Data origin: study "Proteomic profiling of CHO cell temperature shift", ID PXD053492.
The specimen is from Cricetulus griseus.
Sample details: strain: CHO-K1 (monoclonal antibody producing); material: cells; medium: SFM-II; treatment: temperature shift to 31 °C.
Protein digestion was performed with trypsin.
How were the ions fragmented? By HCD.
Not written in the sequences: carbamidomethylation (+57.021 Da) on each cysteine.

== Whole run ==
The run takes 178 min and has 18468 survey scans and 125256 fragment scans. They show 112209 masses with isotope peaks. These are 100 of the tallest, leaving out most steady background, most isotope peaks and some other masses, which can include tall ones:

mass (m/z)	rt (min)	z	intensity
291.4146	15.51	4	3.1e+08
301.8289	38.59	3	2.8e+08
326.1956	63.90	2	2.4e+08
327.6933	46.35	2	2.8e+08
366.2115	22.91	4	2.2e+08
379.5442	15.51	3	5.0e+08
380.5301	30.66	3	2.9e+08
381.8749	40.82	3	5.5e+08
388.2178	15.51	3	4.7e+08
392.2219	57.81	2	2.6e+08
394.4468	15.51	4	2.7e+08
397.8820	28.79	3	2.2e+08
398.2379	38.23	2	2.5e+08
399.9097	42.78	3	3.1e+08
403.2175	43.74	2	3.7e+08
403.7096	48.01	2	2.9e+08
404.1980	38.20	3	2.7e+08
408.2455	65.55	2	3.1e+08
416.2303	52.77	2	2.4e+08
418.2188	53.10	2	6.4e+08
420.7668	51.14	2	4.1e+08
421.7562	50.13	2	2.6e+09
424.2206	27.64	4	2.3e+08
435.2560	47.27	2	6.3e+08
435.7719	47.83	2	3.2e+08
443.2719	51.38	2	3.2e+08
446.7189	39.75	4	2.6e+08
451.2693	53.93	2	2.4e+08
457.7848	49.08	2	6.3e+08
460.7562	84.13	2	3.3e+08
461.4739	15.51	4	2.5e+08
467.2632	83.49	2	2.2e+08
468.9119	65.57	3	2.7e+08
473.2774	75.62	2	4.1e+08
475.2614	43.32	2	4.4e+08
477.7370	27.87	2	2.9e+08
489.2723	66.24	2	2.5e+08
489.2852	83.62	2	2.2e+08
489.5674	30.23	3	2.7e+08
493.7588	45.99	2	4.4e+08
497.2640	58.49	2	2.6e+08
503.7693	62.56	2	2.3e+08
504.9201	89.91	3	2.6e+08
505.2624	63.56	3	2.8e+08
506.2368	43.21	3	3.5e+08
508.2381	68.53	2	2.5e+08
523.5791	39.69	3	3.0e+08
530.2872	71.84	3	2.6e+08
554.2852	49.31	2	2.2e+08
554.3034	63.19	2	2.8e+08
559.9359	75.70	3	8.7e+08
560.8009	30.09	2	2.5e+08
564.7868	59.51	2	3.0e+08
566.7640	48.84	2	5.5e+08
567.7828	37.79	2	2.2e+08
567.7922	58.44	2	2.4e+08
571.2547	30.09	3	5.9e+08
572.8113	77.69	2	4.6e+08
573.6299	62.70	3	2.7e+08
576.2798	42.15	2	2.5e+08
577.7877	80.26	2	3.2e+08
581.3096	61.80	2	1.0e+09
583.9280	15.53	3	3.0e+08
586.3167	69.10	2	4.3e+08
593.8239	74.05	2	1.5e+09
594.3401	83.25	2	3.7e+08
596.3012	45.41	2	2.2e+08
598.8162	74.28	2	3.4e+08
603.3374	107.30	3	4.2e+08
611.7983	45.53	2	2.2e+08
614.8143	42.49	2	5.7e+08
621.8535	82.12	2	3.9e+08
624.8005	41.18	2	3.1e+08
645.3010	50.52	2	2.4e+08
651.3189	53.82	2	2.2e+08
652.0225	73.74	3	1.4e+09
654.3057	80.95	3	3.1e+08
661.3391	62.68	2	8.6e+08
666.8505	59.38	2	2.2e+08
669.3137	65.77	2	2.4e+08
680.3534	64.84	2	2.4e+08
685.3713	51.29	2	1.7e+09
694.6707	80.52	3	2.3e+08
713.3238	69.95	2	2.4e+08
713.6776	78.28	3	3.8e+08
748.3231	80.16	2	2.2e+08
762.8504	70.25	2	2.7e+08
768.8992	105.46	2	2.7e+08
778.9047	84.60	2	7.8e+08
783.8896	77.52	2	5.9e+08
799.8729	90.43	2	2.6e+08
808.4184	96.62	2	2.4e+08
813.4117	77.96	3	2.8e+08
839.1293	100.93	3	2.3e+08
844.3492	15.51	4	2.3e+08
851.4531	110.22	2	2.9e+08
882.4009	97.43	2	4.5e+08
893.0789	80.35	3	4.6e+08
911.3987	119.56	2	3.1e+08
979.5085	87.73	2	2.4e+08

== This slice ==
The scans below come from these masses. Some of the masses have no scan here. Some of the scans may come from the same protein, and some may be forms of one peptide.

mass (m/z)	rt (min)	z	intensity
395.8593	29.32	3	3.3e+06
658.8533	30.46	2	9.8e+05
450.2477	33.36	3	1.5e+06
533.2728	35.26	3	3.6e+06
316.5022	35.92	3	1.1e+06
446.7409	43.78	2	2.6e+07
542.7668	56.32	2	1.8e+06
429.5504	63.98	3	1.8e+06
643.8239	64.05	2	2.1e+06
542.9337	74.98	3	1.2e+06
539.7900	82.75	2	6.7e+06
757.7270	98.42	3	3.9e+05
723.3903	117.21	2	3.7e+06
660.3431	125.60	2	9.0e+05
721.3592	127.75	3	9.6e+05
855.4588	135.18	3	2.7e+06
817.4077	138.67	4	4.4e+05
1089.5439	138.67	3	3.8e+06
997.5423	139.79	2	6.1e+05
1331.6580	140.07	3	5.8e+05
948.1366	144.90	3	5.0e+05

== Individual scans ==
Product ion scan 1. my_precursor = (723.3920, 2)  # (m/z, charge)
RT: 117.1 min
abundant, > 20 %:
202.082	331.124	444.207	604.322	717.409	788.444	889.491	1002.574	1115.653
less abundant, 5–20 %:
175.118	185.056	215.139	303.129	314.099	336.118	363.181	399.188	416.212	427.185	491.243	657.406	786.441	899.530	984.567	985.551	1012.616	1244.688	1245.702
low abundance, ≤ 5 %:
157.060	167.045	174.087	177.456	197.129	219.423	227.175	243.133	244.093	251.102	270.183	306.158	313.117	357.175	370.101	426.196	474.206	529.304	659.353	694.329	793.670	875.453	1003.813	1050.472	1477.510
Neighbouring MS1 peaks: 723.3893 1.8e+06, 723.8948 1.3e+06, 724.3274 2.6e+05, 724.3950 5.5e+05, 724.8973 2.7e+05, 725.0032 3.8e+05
Fragment assignments:
  175.118 y1+ +R
  306.158 y2+ +M
  363.181 y3+ +G
  491.243 y4+ +Q
  604.322 y5+ +I
  717.409 y6+ +I
  788.444 y7+ +A
  889.491 y8+ +T
  1002.574 y9+ +L
  1115.653 y10+ +I
  1244.688 y11+ +E
  202.082 b2+ +SN
  331.124 b3+ +E
  444.207 b4+ +I
  984.567 y9-H2O+
  985.551 y9-NH3+
  185.056 b2-NH3+
  313.117 b3-H2O+
  314.099 b3-NH3+
  426.196 b4-H2O+
  427.185 b4-NH3+
  174.087 a2+
  303.129 a3+
  416.212 a4+
  197.129 int LT-H2O
  215.139 int LT
  227.175 int IL
  243.133 int EI
  244.093 int NE
  357.175 int NEI
  1245.702 y11+ iso1
Proposed peptide: SNEILTAIIQGMR (confidence 0.99)
Likely co-fragmented peptide: DYGVLLEGAGIALR (2+), giving b3+ 336.118, y7+ 657.406, y8+ 786.441, y9+ 899.530, y10+ 1012.616

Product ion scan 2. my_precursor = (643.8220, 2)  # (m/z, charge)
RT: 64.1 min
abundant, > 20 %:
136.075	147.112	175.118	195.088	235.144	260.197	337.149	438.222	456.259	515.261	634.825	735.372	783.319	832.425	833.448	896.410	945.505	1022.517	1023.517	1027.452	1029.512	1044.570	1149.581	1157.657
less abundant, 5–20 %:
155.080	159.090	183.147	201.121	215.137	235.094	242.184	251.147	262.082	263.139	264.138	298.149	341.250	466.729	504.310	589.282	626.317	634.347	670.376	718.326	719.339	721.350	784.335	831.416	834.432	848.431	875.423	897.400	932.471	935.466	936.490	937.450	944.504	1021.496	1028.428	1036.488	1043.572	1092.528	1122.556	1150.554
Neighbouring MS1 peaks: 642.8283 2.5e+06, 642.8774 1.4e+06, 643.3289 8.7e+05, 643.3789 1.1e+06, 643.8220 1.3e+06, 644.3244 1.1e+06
Fragment assignments:
  147.112 y1+ +K
  260.197 y2+ +L
  1149.581 y11+
  195.088 b2+ +HG
  783.319 b8+
  896.410 b9+ +I
  1027.452 b10+ +M
  242.184 y2-H2O+
  634.825 precursor-H2O++
Proposed peptide: HGDGSTLDIMLK (confidence 0.99)

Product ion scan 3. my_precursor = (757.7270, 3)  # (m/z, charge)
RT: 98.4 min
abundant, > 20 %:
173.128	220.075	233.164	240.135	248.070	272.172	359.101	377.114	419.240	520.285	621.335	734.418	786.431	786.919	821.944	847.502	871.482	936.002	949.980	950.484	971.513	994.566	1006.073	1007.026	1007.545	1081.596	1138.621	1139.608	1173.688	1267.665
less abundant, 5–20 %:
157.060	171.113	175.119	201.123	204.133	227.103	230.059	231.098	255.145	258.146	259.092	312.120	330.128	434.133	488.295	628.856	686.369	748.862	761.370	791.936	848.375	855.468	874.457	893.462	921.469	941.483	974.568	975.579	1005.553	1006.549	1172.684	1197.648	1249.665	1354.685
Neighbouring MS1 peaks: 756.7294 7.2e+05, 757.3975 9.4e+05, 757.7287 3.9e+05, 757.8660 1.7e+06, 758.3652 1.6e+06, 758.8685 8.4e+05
Fragment assignments:
  175.119 y1+ +R
  272.172 y2+ +P
  628.856 y12++
  686.369 y13++ +D
  786.431 y15++ +SL
  821.944 y16++ +A
  871.482 y17++ +V
  936.002 y18++ +E
  971.513 y19++ +A
  259.092 b2+ +EE
  330.128 b3+ +A
  255.145 y2-NH3+
  312.120 b3-H2O+
  231.098 a2+
  240.135 int VAS-H2O
  258.146 int VAS
Proposed peptide: EEAAEVASLDVANIISSSGRPR (confidence 0.90)

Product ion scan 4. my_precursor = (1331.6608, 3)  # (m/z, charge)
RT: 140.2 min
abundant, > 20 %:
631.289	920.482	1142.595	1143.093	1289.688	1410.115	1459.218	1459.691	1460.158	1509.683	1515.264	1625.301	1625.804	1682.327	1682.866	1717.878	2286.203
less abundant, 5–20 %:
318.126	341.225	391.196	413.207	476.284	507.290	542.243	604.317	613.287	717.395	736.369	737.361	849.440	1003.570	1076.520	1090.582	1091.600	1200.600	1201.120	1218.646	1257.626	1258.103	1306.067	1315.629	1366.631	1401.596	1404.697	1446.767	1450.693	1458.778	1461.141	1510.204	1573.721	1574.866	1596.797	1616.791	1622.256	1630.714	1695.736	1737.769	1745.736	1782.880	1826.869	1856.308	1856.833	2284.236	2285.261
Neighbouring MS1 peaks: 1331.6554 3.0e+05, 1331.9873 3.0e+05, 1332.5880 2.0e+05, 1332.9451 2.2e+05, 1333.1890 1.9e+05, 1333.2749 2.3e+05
Fragment assignments:
  604.317 y5+
  717.395 y6+ +I
  1446.767 y13+
  1574.866 y14+ +K
  1143.093 y20++
  1200.600 y21++ +D
  1515.264 y26++
  1596.797 y27++ +Y
  1625.301 y28++ +G
  318.126 b3+ +EST
  631.289 b6+ +LEA
  1616.791 y28-NH3++
  413.207 b4-H2O+
  542.243 b5-H2O+
  613.287 b6-H2O+
  1366.631 b24-NH3++
  1625.804 y28++ iso1
Proposed peptide: ESTLEAIGYICQDIDPEQLQDKSN[Deamidated]EILTAIIQGMR (confidence 0.45)

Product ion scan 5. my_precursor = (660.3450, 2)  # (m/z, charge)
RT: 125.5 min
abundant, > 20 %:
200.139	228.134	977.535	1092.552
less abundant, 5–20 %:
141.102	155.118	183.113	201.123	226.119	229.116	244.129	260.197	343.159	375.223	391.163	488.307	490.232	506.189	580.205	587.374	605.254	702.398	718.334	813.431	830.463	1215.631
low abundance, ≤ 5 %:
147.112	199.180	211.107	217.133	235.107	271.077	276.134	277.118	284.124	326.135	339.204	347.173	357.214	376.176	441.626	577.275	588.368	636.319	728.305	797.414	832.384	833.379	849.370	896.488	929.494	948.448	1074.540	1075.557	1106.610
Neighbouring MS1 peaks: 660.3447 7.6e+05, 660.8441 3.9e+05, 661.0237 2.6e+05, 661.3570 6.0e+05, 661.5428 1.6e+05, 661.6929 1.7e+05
Fragment assignments:
  260.197 y2+ +KL
  375.223 y3+ +D
  488.307 y4+ +L
  587.374 y5+ +V
  702.398 y6+ +D
  830.463 y7+ +Q
  977.535 y8+ +F
  1092.552 y9+ +D
  228.134 b2+ +NL
  343.159 b3+ +D
  490.232 b4+ +F
  832.384 b7+ +QDV
  357.214 y3-H2O+
  813.431 y7-NH3+
  1074.540 y9-H2O+
  211.107 b2-NH3+
  326.135 b3-NH3+
  200.139 a2+
  201.123 int LD-CO
  229.116 int LD
  244.129 int DK
  276.134 int FQ
  391.163 int DFQ
  506.189 int DFQD
Proposed peptide: NLDFQDVLDKL (confidence 0.99)

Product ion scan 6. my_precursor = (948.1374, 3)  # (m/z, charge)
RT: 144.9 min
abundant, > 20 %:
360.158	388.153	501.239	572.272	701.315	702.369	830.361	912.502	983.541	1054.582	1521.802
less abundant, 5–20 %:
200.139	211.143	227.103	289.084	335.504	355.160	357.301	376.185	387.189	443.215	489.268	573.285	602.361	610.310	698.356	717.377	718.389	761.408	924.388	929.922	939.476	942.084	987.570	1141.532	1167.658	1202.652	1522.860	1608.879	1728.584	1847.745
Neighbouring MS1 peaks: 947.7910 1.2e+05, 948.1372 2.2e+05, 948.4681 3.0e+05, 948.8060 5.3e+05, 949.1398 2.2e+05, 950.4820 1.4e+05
Fragment assignments:
  702.369 y6+
  912.502 y8+ +PI
  983.541 y9+ +A
  1054.582 y10+ +A
  1167.658 y11+ +L
  1521.802 y14+ +PEQ
  761.408 y14++
  289.084 b2+ +[Acetyl]-MD
  388.153 b3+ +V
  501.239 b4+ +L
  572.272 b5+ +A
  701.315 b6+ +E
  830.361 b7+ +E
  387.189 y3-H2O+
  360.158 a3+
  211.143 int PI
  227.103 int PE
  355.160 int PEQ
  443.215 int LAEE
Proposed peptide: [Acetyl]-MDVLAEEFGSLSPEQLAAPIPTVEEK (confidence 0.99)

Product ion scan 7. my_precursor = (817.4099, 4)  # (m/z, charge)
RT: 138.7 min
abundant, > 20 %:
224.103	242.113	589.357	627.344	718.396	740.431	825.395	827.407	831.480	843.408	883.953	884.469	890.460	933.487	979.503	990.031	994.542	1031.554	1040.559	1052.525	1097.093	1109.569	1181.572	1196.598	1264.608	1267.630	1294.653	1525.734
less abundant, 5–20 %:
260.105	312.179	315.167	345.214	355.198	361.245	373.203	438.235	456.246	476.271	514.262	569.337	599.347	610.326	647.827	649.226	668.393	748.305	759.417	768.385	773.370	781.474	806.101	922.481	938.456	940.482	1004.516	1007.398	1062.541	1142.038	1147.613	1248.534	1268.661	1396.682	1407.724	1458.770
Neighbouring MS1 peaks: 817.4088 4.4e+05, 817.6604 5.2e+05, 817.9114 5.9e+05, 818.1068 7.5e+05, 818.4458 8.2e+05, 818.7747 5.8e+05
Fragment assignments:
  312.179 y2+ +HR
  768.385 y6+
  825.395 y7+ +G
  1052.525 y9+ +NL
  1181.572 y10+ +E
  1294.653 y11+ +L
  647.827 y11++
  1407.724 y12+ +L
  890.460 y15++ +MQL
  1004.516 y17++ +EV
  1142.038 y19++ +CD
  514.262 b5+
  627.344 b6+ +I
  740.431 b7+ +L
  610.326 b6-NH3+
  599.347 a6+
Proposed peptide: ALQSNILPFCDEVMQLLLENLGNENVHR (confidence 0.90)
Likely co-fragmented peptide: GTTITLVLKEEASDYLELDTIK (3+), giving y3+ 361.245, y4+ 476.271, y5+ 589.357, y6+ 718.396, y7+ 831.480, y8+ 994.542, y9+ 1109.569, y10+ 1196.598, y12+ 1396.682, b14+ 1458.770, y13+ 1525.734

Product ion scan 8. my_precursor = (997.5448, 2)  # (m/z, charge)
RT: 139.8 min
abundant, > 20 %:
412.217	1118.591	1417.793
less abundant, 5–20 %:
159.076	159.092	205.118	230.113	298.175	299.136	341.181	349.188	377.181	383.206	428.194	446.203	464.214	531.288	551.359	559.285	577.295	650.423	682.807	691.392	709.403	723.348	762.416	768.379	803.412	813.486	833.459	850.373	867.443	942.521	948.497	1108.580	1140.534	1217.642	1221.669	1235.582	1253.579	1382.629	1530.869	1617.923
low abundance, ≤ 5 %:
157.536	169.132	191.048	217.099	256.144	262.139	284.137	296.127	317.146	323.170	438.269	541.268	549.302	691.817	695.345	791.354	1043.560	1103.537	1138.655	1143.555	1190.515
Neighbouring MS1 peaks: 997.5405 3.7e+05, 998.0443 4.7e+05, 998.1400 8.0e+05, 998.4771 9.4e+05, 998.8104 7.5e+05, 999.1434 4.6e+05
Fragment assignments:
  262.139 y2+ +KD
  768.379 y6+
  867.443 y7+ +V
  1108.580 y9+ +QI
  1221.669 y10+ +I
  1417.793 y12+ +PV
  709.403 y12++
  1530.869 y13+ +I
  1617.923 y14+ +S
  159.076 b2+ +TG
  230.113 b3+ +A
  377.181 b4+ +F
  464.214 b5+ +S
  577.295 b6+ +I
  446.203 b5-H2O+
  559.285 b6-H2O+
  349.188 a4+
  549.302 a6+
  298.175 int SIP
  438.269 int PVIQ
  650.423 int PVIQIV
Proposed peptide: TGAFSIPVIQIVYETLKD (confidence 0.99)

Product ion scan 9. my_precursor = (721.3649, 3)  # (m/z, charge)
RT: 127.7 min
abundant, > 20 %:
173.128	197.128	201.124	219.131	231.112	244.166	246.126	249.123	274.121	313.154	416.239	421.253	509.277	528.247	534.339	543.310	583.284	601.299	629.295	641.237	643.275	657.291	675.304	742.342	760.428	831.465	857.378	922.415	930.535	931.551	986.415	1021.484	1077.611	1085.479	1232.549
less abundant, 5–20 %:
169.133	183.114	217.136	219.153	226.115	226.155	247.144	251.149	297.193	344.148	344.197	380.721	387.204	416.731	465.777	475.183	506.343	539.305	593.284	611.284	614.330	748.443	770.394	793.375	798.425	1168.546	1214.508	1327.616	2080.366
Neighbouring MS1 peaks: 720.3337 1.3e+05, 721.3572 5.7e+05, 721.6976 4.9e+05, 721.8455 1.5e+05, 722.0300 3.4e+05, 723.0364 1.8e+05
Fragment assignments:
  528.247 y4+
  643.275 y5+ +D
  742.342 y6+ +V
  857.378 y7+ +D
  986.415 y8+ +E
  1085.479 y9+ +V
  1232.549 y10+ +F
  251.149 b2+ +IH
  421.253 b4+ +LG
  534.339 b5+ +I
  760.428 b7+ +PE
  380.721 b7++
  831.465 b8+ +A
  416.239 b8++
  930.535 b9+ +V
  465.777 b9++
  1077.611 b10+ +F
  539.305 b10++
  793.375 y7-CH4SO+
  922.415 y8-CH4SO+
  1021.484 y9-CH4SO+
  1168.546 y10-CH4SO+
  506.343 a5+
Proposed peptide: IHLGIPEAVFVEDVDSFM[Oxidation]K (confidence 0.99)

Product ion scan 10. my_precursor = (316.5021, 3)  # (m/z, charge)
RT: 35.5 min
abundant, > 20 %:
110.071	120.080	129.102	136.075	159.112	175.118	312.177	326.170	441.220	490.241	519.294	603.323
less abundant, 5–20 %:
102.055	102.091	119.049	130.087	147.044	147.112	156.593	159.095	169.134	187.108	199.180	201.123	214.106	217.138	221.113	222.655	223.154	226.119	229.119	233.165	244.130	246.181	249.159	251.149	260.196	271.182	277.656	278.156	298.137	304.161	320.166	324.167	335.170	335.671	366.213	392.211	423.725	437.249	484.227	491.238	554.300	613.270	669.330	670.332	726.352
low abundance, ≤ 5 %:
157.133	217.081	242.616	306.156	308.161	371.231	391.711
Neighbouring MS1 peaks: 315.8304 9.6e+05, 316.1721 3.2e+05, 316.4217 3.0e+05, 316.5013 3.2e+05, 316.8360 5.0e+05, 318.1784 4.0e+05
Fragment assignments:
  175.118 y1+ +R
  304.161 y2+ +E
  490.241 y3+ +W
  603.323 y4+ +L
  366.213 y5++ +K
  423.725 y6++ +D
  217.081 b2+ +TD
  102.055 imm(E)
Proposed peptide: TDKLWER (confidence 0.90)

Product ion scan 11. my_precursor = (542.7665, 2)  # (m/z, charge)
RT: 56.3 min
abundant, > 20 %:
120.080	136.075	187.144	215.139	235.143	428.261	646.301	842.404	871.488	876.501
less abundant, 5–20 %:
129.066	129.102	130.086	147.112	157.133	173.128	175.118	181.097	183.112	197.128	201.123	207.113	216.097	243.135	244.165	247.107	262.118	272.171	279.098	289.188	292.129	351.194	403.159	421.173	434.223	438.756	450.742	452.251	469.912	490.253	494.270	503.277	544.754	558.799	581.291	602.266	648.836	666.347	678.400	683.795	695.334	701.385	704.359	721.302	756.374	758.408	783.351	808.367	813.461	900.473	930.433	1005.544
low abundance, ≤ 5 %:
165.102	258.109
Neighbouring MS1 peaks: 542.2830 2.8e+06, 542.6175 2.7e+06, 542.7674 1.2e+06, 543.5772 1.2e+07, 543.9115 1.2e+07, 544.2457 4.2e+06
Fragment assignments:
  147.112 y1+ +K
  289.188 y3+ +AA
  452.251 y4+ +Y
  581.291 y5+ +E
  695.334 y6+ +N
  842.404 y7+ +F
  243.135 b2+ +EI
  129.102 y1-H2O+
  130.086 y1-NH3+
  201.123 y2-NH3+
  215.139 a2+
  120.080 imm(F)
  136.075 imm(Y)
Proposed peptide: EIFNEYAAK (confidence 0.95)

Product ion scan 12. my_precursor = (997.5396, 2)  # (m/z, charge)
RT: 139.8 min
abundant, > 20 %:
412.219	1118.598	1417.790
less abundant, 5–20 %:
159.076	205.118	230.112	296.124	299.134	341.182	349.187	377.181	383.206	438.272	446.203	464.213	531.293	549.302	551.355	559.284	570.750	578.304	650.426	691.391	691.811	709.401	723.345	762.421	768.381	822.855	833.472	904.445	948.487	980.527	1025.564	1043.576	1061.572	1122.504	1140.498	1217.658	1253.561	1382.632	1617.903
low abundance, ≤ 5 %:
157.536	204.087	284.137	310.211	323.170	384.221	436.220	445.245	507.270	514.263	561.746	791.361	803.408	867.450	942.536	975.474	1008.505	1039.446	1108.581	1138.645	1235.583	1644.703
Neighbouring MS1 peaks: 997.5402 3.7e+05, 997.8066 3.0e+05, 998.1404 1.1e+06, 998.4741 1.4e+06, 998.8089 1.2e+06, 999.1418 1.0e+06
Same precursor as scan 8 and at about the same time. Shared peaks include scan 8's b4+, b5+, y6+, y7+, y9+, y12+, y12++ and y14+.
Fragment assignments:
  768.381 y6+
  867.450 y7+ +V
  980.527 y8+ +I
  1108.581 y9+ +Q
  1417.790 y12+ +PVI
  709.401 y12++
  1617.903 y14+ +SI
  159.076 b2+ +TG
  230.112 b3+ +A
  377.181 b4+ +F
  464.213 b5+ +S
  446.203 b5-H2O+
  559.284 b6-H2O+
  349.187 a4+
  436.220 a5+
  310.211 int IPV
  438.272 int PVIQ
  445.245 int FSIP
  551.355 int PVIQI
  650.426 int PVIQIV
Proposed peptide: TGAFSIPVIQIVYETLKD (confidence 0.99)

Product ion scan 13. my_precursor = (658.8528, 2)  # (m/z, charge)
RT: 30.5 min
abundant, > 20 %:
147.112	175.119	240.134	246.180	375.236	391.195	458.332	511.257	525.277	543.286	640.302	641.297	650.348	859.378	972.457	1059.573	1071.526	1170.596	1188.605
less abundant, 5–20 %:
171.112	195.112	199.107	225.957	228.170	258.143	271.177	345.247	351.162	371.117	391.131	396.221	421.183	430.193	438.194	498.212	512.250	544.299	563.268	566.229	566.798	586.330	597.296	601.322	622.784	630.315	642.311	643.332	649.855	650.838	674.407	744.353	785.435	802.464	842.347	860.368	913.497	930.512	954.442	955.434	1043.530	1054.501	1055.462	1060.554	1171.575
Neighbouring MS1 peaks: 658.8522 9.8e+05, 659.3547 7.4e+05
Fragment assignments:
  147.112 y1+ +K
  246.180 y2+ +V
  345.247 y3+ +V
  458.332 y4+ +L
  674.407 y6+ +TD
  802.464 y7+ +Q
  930.512 y8+ +Q
  1059.573 y9+ +E
  1188.605 y10+ +E
  258.143 b2+ +KE
  744.353 b6+
  859.378 b7+ +D
  430.193 b7++
  972.457 b8+ +L
  1071.526 b9+ +V
  1170.596 b10+ +V
  228.170 y2-H2O+
  785.435 y7-NH3+
  913.497 y8-NH3+
  1171.575 y10-NH3+
  240.134 b2-H2O+
  498.212 b4-NH3+
  842.347 b7-NH3+
  421.183 b7-H2O++
  954.442 b8-H2O+
  955.434 b8-NH3+
  1054.501 b9-NH3+
  1043.530 a9+
  649.855 precursor-H2O++
  650.348 precursor-NH3++
Proposed peptide: KEEQQTDLVVK (confidence 0.99)

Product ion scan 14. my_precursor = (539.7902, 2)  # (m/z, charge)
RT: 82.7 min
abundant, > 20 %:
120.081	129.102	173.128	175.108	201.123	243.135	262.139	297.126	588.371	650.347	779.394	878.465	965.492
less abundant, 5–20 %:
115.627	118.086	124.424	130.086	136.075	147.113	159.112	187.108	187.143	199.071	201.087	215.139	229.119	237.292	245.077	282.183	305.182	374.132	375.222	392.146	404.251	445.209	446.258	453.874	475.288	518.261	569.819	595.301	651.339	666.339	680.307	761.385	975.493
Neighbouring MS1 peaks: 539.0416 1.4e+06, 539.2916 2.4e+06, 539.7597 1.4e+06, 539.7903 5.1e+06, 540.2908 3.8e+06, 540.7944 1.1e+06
Fragment assignments:
  147.113 y1+ +K
  262.139 y2+ +D
  375.222 y3+ +L
  446.258 y4+ +A
  650.347 y6+ +GF
  779.394 y7+ +E
  878.465 y8+ +V
  965.492 y9+ +S
  201.123 b2+ +LS
  129.102 y1-H2O+
  130.086 y1-NH3+
  761.385 y7-H2O+
  282.183 b3-H2O+
  173.128 a2+
  159.112 int SV-CO
  187.108 int SV
  229.119 int VE
  120.081 imm(F)
Proposed peptide: LSVEGFALDK (confidence 0.99)

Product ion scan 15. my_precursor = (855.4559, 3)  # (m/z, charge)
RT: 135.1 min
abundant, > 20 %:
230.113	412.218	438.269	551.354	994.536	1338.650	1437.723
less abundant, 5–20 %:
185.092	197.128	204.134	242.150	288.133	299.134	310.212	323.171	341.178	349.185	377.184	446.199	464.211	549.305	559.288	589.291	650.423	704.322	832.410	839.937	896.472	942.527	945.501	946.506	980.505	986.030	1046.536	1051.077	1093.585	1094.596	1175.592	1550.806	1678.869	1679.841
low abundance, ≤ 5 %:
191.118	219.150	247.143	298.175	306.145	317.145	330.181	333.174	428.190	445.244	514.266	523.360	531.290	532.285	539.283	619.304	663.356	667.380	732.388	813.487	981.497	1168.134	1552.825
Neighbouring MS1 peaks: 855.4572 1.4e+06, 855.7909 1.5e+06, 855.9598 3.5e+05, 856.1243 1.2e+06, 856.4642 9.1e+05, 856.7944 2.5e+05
Against scan 8, this peptide measures about 570.27 Da heavier. The peaks in common include that scan's b3+, b4+ and b5+. Moved by the same mass, divided by the ion's charge: scan 8's y2+ to 832.410 (y7+ here), y6+ to 1338.650 (y11+ here), y7+ to 1437.723 (y12+ here), y9+ to 1678.869 (y14+ here), y12++ to 994.536 (y17++ here).
Fragment assignments:
  204.134 y2+ +GK
  333.174 y3+ +E
  589.291 y5+ +QQ
  704.322 y6+ +D
  832.410 y7+ +K
  945.501 y8+ +L
  1046.536 y9+ +T
  1175.592 y10+ +E
  1338.650 y11+ +Y
  1437.723 y12+ +V
  1550.806 y13+ +I
  1678.869 y14+ +Q
  839.937 y14++
  896.472 y15++ +I
  994.536 y17++ +PV
  1051.077 y18++ +I
  1094.596 y19++ +S
  1168.134 y20++ +F
  230.113 b3+ +TGA
  377.184 b4+ +F
  464.211 b5+ +S
  986.030 y17-NH3++
  446.199 b5-H2O+
  559.288 b6-H2O+
  349.185 a4+
  197.128 int PV
  242.150 int IQ
  288.133 int AFS-H2O
  298.175 int SIP
  306.145 int AFS
  310.212 int IPV
  438.269 int PVIQ
  445.244 int FSIP
  551.354 int PVIQI
  650.423 int PVIQIV
Proposed peptide: TGAFSIPVIQIVYETLKDQQEGK (confidence 0.99)
Likely co-fragmented peptide: FVEQLITFLSLEDR (2+), giving b2+ 247.143, y5+ 619.304, y6+ 732.388, y8+ 980.505, y9+ 1093.585

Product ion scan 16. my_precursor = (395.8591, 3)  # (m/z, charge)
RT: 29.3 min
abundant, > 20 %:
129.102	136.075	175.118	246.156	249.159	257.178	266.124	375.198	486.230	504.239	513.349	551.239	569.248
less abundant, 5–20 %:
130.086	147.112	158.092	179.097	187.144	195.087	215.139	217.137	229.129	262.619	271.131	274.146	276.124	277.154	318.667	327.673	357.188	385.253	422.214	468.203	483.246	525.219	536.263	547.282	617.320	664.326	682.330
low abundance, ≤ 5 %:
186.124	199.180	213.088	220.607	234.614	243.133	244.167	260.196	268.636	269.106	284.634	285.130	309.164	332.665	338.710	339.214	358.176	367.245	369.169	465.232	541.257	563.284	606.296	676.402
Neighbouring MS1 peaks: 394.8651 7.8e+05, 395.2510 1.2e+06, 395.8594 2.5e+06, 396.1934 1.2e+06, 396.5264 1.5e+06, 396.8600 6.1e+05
Fragment assignments:
  175.118 y1+ +R
  246.156 y2+ +A
  375.198 y3+ +E
  504.239 y4+ +E
  617.320 y5+ +L
  309.164 y5++
  266.124 b3+ +AGH
  468.203 b5+ +MA
  569.248 b6+ +T
  285.130 b6++
  682.330 b7+ +L
  158.092 y1-NH3+
  229.129 y2-NH3+
  357.188 y3-H2O+
  358.176 y3-NH3+
  179.097 y3-H2O++
  486.230 y4-H2O+
  551.239 b6-H2O+
  276.124 b6-H2O++
  664.326 b7-H2O+
  332.665 b7-H2O++
  541.257 a6+
  187.144 int TL-CO
  195.087 int GH
  215.139 int TL
  243.133 int LE
  269.106 int HM
Proposed peptide: AGHMATLEEAR (confidence 0.99)

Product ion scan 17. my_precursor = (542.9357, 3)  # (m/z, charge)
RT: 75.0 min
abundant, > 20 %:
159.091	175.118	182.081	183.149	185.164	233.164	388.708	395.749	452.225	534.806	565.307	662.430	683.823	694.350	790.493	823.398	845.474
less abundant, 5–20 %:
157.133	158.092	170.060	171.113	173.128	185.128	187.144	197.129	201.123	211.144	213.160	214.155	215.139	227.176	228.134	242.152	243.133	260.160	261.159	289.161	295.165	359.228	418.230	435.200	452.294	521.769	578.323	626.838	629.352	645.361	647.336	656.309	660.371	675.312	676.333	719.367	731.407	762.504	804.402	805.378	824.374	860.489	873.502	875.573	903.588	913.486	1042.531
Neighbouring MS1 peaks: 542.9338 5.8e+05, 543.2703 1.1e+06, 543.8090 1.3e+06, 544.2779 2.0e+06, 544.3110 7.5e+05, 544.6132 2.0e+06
Fragment assignments:
  175.118 y1+ +R
  289.161 y2+ +N
  452.225 y3+ +Y
  565.307 y4+ +L
  694.350 y5+ +E
  823.398 y6+ +E
  683.823 y10++
  261.159 b2+ +FI
  804.402 b6+
  158.092 y1-NH3+
  435.200 y3-NH3+
  676.333 y5-H2O+
  805.378 y6-H2O+
  675.312 y10-NH3++
  233.164 a2+
  159.091 imm(W)
Proposed peptide: FIKDNWEELYNR (confidence 0.99)

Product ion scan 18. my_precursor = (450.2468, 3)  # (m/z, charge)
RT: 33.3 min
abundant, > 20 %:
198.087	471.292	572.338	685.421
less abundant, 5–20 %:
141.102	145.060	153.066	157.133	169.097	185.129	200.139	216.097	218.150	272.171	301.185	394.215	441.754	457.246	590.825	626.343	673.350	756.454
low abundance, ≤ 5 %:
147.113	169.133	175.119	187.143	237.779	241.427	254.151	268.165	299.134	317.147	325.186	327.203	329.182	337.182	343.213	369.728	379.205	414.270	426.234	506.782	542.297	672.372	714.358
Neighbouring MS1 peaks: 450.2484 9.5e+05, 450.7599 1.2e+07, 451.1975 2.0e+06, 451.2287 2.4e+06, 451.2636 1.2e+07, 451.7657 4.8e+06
Fragment assignments:
  175.119 y1+ +R
  272.171 y2+ +P
  457.246 y8++
  506.782 y9++ +V
  542.297 y10++ +A
  590.825 y11++ +P
  626.343 y12++ +A
  169.097 b2+ +PA
  141.102 a2+
Proposed peptide: PAPAVPTGTREPR (confidence 0.90)

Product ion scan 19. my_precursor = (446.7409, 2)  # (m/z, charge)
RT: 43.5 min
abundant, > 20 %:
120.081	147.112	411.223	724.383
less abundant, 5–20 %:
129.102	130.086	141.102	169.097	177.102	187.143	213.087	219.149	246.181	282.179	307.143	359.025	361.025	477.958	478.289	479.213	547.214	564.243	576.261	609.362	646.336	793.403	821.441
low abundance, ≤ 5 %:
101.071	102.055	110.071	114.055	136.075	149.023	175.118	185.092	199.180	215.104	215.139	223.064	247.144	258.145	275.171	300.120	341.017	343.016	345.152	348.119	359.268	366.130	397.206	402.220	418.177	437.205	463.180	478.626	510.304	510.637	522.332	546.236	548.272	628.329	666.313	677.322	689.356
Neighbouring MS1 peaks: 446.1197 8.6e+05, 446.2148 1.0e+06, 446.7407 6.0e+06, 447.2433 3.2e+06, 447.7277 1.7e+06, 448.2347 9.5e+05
Fragment assignments:
  147.112 y1+ +K
  246.181 y2+ +V
  359.268 y3+ +I
  522.332 y4+ +Y
  609.362 y5+ +S
  724.383 y6+ +D
  821.441 y7+ +P
  411.223 y7++
  169.097 b2+ +AP
  129.102 y1-H2O+
  130.086 y1-NH3+
  402.220 y7-H2O++
  141.102 a2+
  185.092 int PD-CO
  213.087 int PD
  300.120 int PDS
  348.119 int DSY-H2O
  366.130 int DSY
  463.180 int PDSY
  479.213 int DSYI
  576.261 int PDSYI
  136.075 imm(Y)
Proposed peptide: APDSYIVK (confidence 0.99)

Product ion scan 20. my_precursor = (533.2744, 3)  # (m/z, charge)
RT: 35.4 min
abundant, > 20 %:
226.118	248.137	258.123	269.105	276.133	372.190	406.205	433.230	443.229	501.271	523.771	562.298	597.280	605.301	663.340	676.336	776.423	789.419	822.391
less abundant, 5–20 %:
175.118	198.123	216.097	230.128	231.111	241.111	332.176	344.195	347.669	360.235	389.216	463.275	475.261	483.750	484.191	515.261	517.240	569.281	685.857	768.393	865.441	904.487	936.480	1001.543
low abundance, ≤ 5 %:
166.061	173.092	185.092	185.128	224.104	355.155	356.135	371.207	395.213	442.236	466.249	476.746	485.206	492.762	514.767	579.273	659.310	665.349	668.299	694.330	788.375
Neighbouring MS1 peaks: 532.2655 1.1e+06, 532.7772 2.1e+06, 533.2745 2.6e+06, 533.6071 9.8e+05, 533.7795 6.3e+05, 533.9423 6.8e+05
Fragment assignments:
  175.118 y1+ +R
  360.235 y3+ +GK
  475.261 y4+ +D
  562.298 y5+ +S
  663.340 y6+ +T
  332.176 y6++
  776.423 y7+ +I
  904.487 y8+ +Q
  1001.543 y9+ +P
  501.271 y9++
  665.349 y12++ +SQI
  269.105 b2+ +MH
  356.135 b3+ +S
  484.191 b4+ +Q
  597.280 b5+ +I
  694.330 b6+ +P
  347.669 b6++
  822.391 b7+ +Q
  492.762 y9-NH3++
  579.273 b5-H2O+
  241.111 a2+
  569.281 a5+
  198.123 int PQ-CO
  216.097 int SQ
  226.118 int PQ
Proposed peptide: MHSQIPQITSDGKR (confidence 0.99)
Likely co-fragmented peptide: QFIAAQGSSR (2+), giving b2+ 276.133, b3+ 389.216, y4+ 406.205, y6+ 605.301, y7+ 676.336, y8+ 789.419

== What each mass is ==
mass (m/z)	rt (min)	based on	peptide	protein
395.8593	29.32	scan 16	AGHMATLEEAR	Importin subunit beta-1 (A0A061HXH9)
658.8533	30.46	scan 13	KEEQQTDLVVK	Hirip3
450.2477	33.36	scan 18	PAPAVPTGTREPR	DHX29
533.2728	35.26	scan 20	MHSQIPQITSDGKR	Ddx1
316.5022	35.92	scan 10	TDKLWER	Ddx1
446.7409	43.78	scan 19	APDSYIVK	Ddx1
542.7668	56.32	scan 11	EIFNEYAAK	Rtcb
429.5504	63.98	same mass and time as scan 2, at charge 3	HGDGSTLDIMLK	Importin subunit beta-1 (A0A061HXH9)
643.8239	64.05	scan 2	HGDGSTLDIMLK	Importin subunit beta-1 (A0A061HXH9)
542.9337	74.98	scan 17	FIKDNWEELYNR	Importin subunit beta-1 (A0A061HXH9)
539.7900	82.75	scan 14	LSVEGFALDK	Importin subunit beta-1 (A0A061HXH9)
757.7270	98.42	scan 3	EEAAEVASLDVANIISSSGRPR	Hirip3
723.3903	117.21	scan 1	SNEILTAIIQGMR	Importin subunit beta-1 (A0A061HXH9)
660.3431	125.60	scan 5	NLDFQDVLDKL	Rtcb
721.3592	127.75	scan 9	IHLGIPEAVFVEDVDSFM[Oxidation]K	Vbp1
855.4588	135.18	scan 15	TGAFSIPVIQIVYETLKDQQEGK	Ddx1
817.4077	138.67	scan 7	ALQSNILPFCDEVMQLLLENLGNENVHR	Importin subunit beta-1 (A0A061HXH9)
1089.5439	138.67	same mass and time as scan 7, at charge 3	ALQSNILPFCDEVMQLLLENLGNENVHR	Importin subunit beta-1 (A0A061HXH9)
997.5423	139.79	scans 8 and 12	TGAFSIPVIQIVYETLKD	Ddx1
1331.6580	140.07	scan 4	ESTLEAIGYICQDIDPEQLQDKSN[Deamidated]EILTAIIQGMR (only a guess)	Importin subunit beta-1 (A0A061HXH9), if the peptide is right
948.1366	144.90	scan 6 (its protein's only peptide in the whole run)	[Acetyl]-MDVLAEEFGSLSPEQLAAPIPTVEEK	Polr3b (rests on one peptide)

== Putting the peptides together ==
- Scans 1, 2, 7, 14, 16 and 17: 6 peptides of Importin subunit beta-1 (H671_7g18578, A0A061HXH9). These scans cover residues 629-639, 667-678, 743-754, 767-776, 919-931 and 1429-1456 of its 1580 residues. Scan 4 may belong here too.
- Scans 3 and 13: 2 peptides of HIRA-interacting protein 3 (Hirip3, G3I4I2). These scans cover residues 137-147 and 475-496 of its 546 residues.
- Scans 5 and 11: 2 peptides of RNA-splicing ligase RtcB homolog (Rtcb, A0A061IPK2). These scans cover residues 236-244 and 442-452 of its 505 residues.
- Scans 8, 10, 12, 15, 19 and 20: 5 peptides of ATP-dependent RNA helicase (Ddx1, A0A8C2M6G7). These scans cover residues 53-75, 261-268, 387-400 and 452-458 of its 740 residues.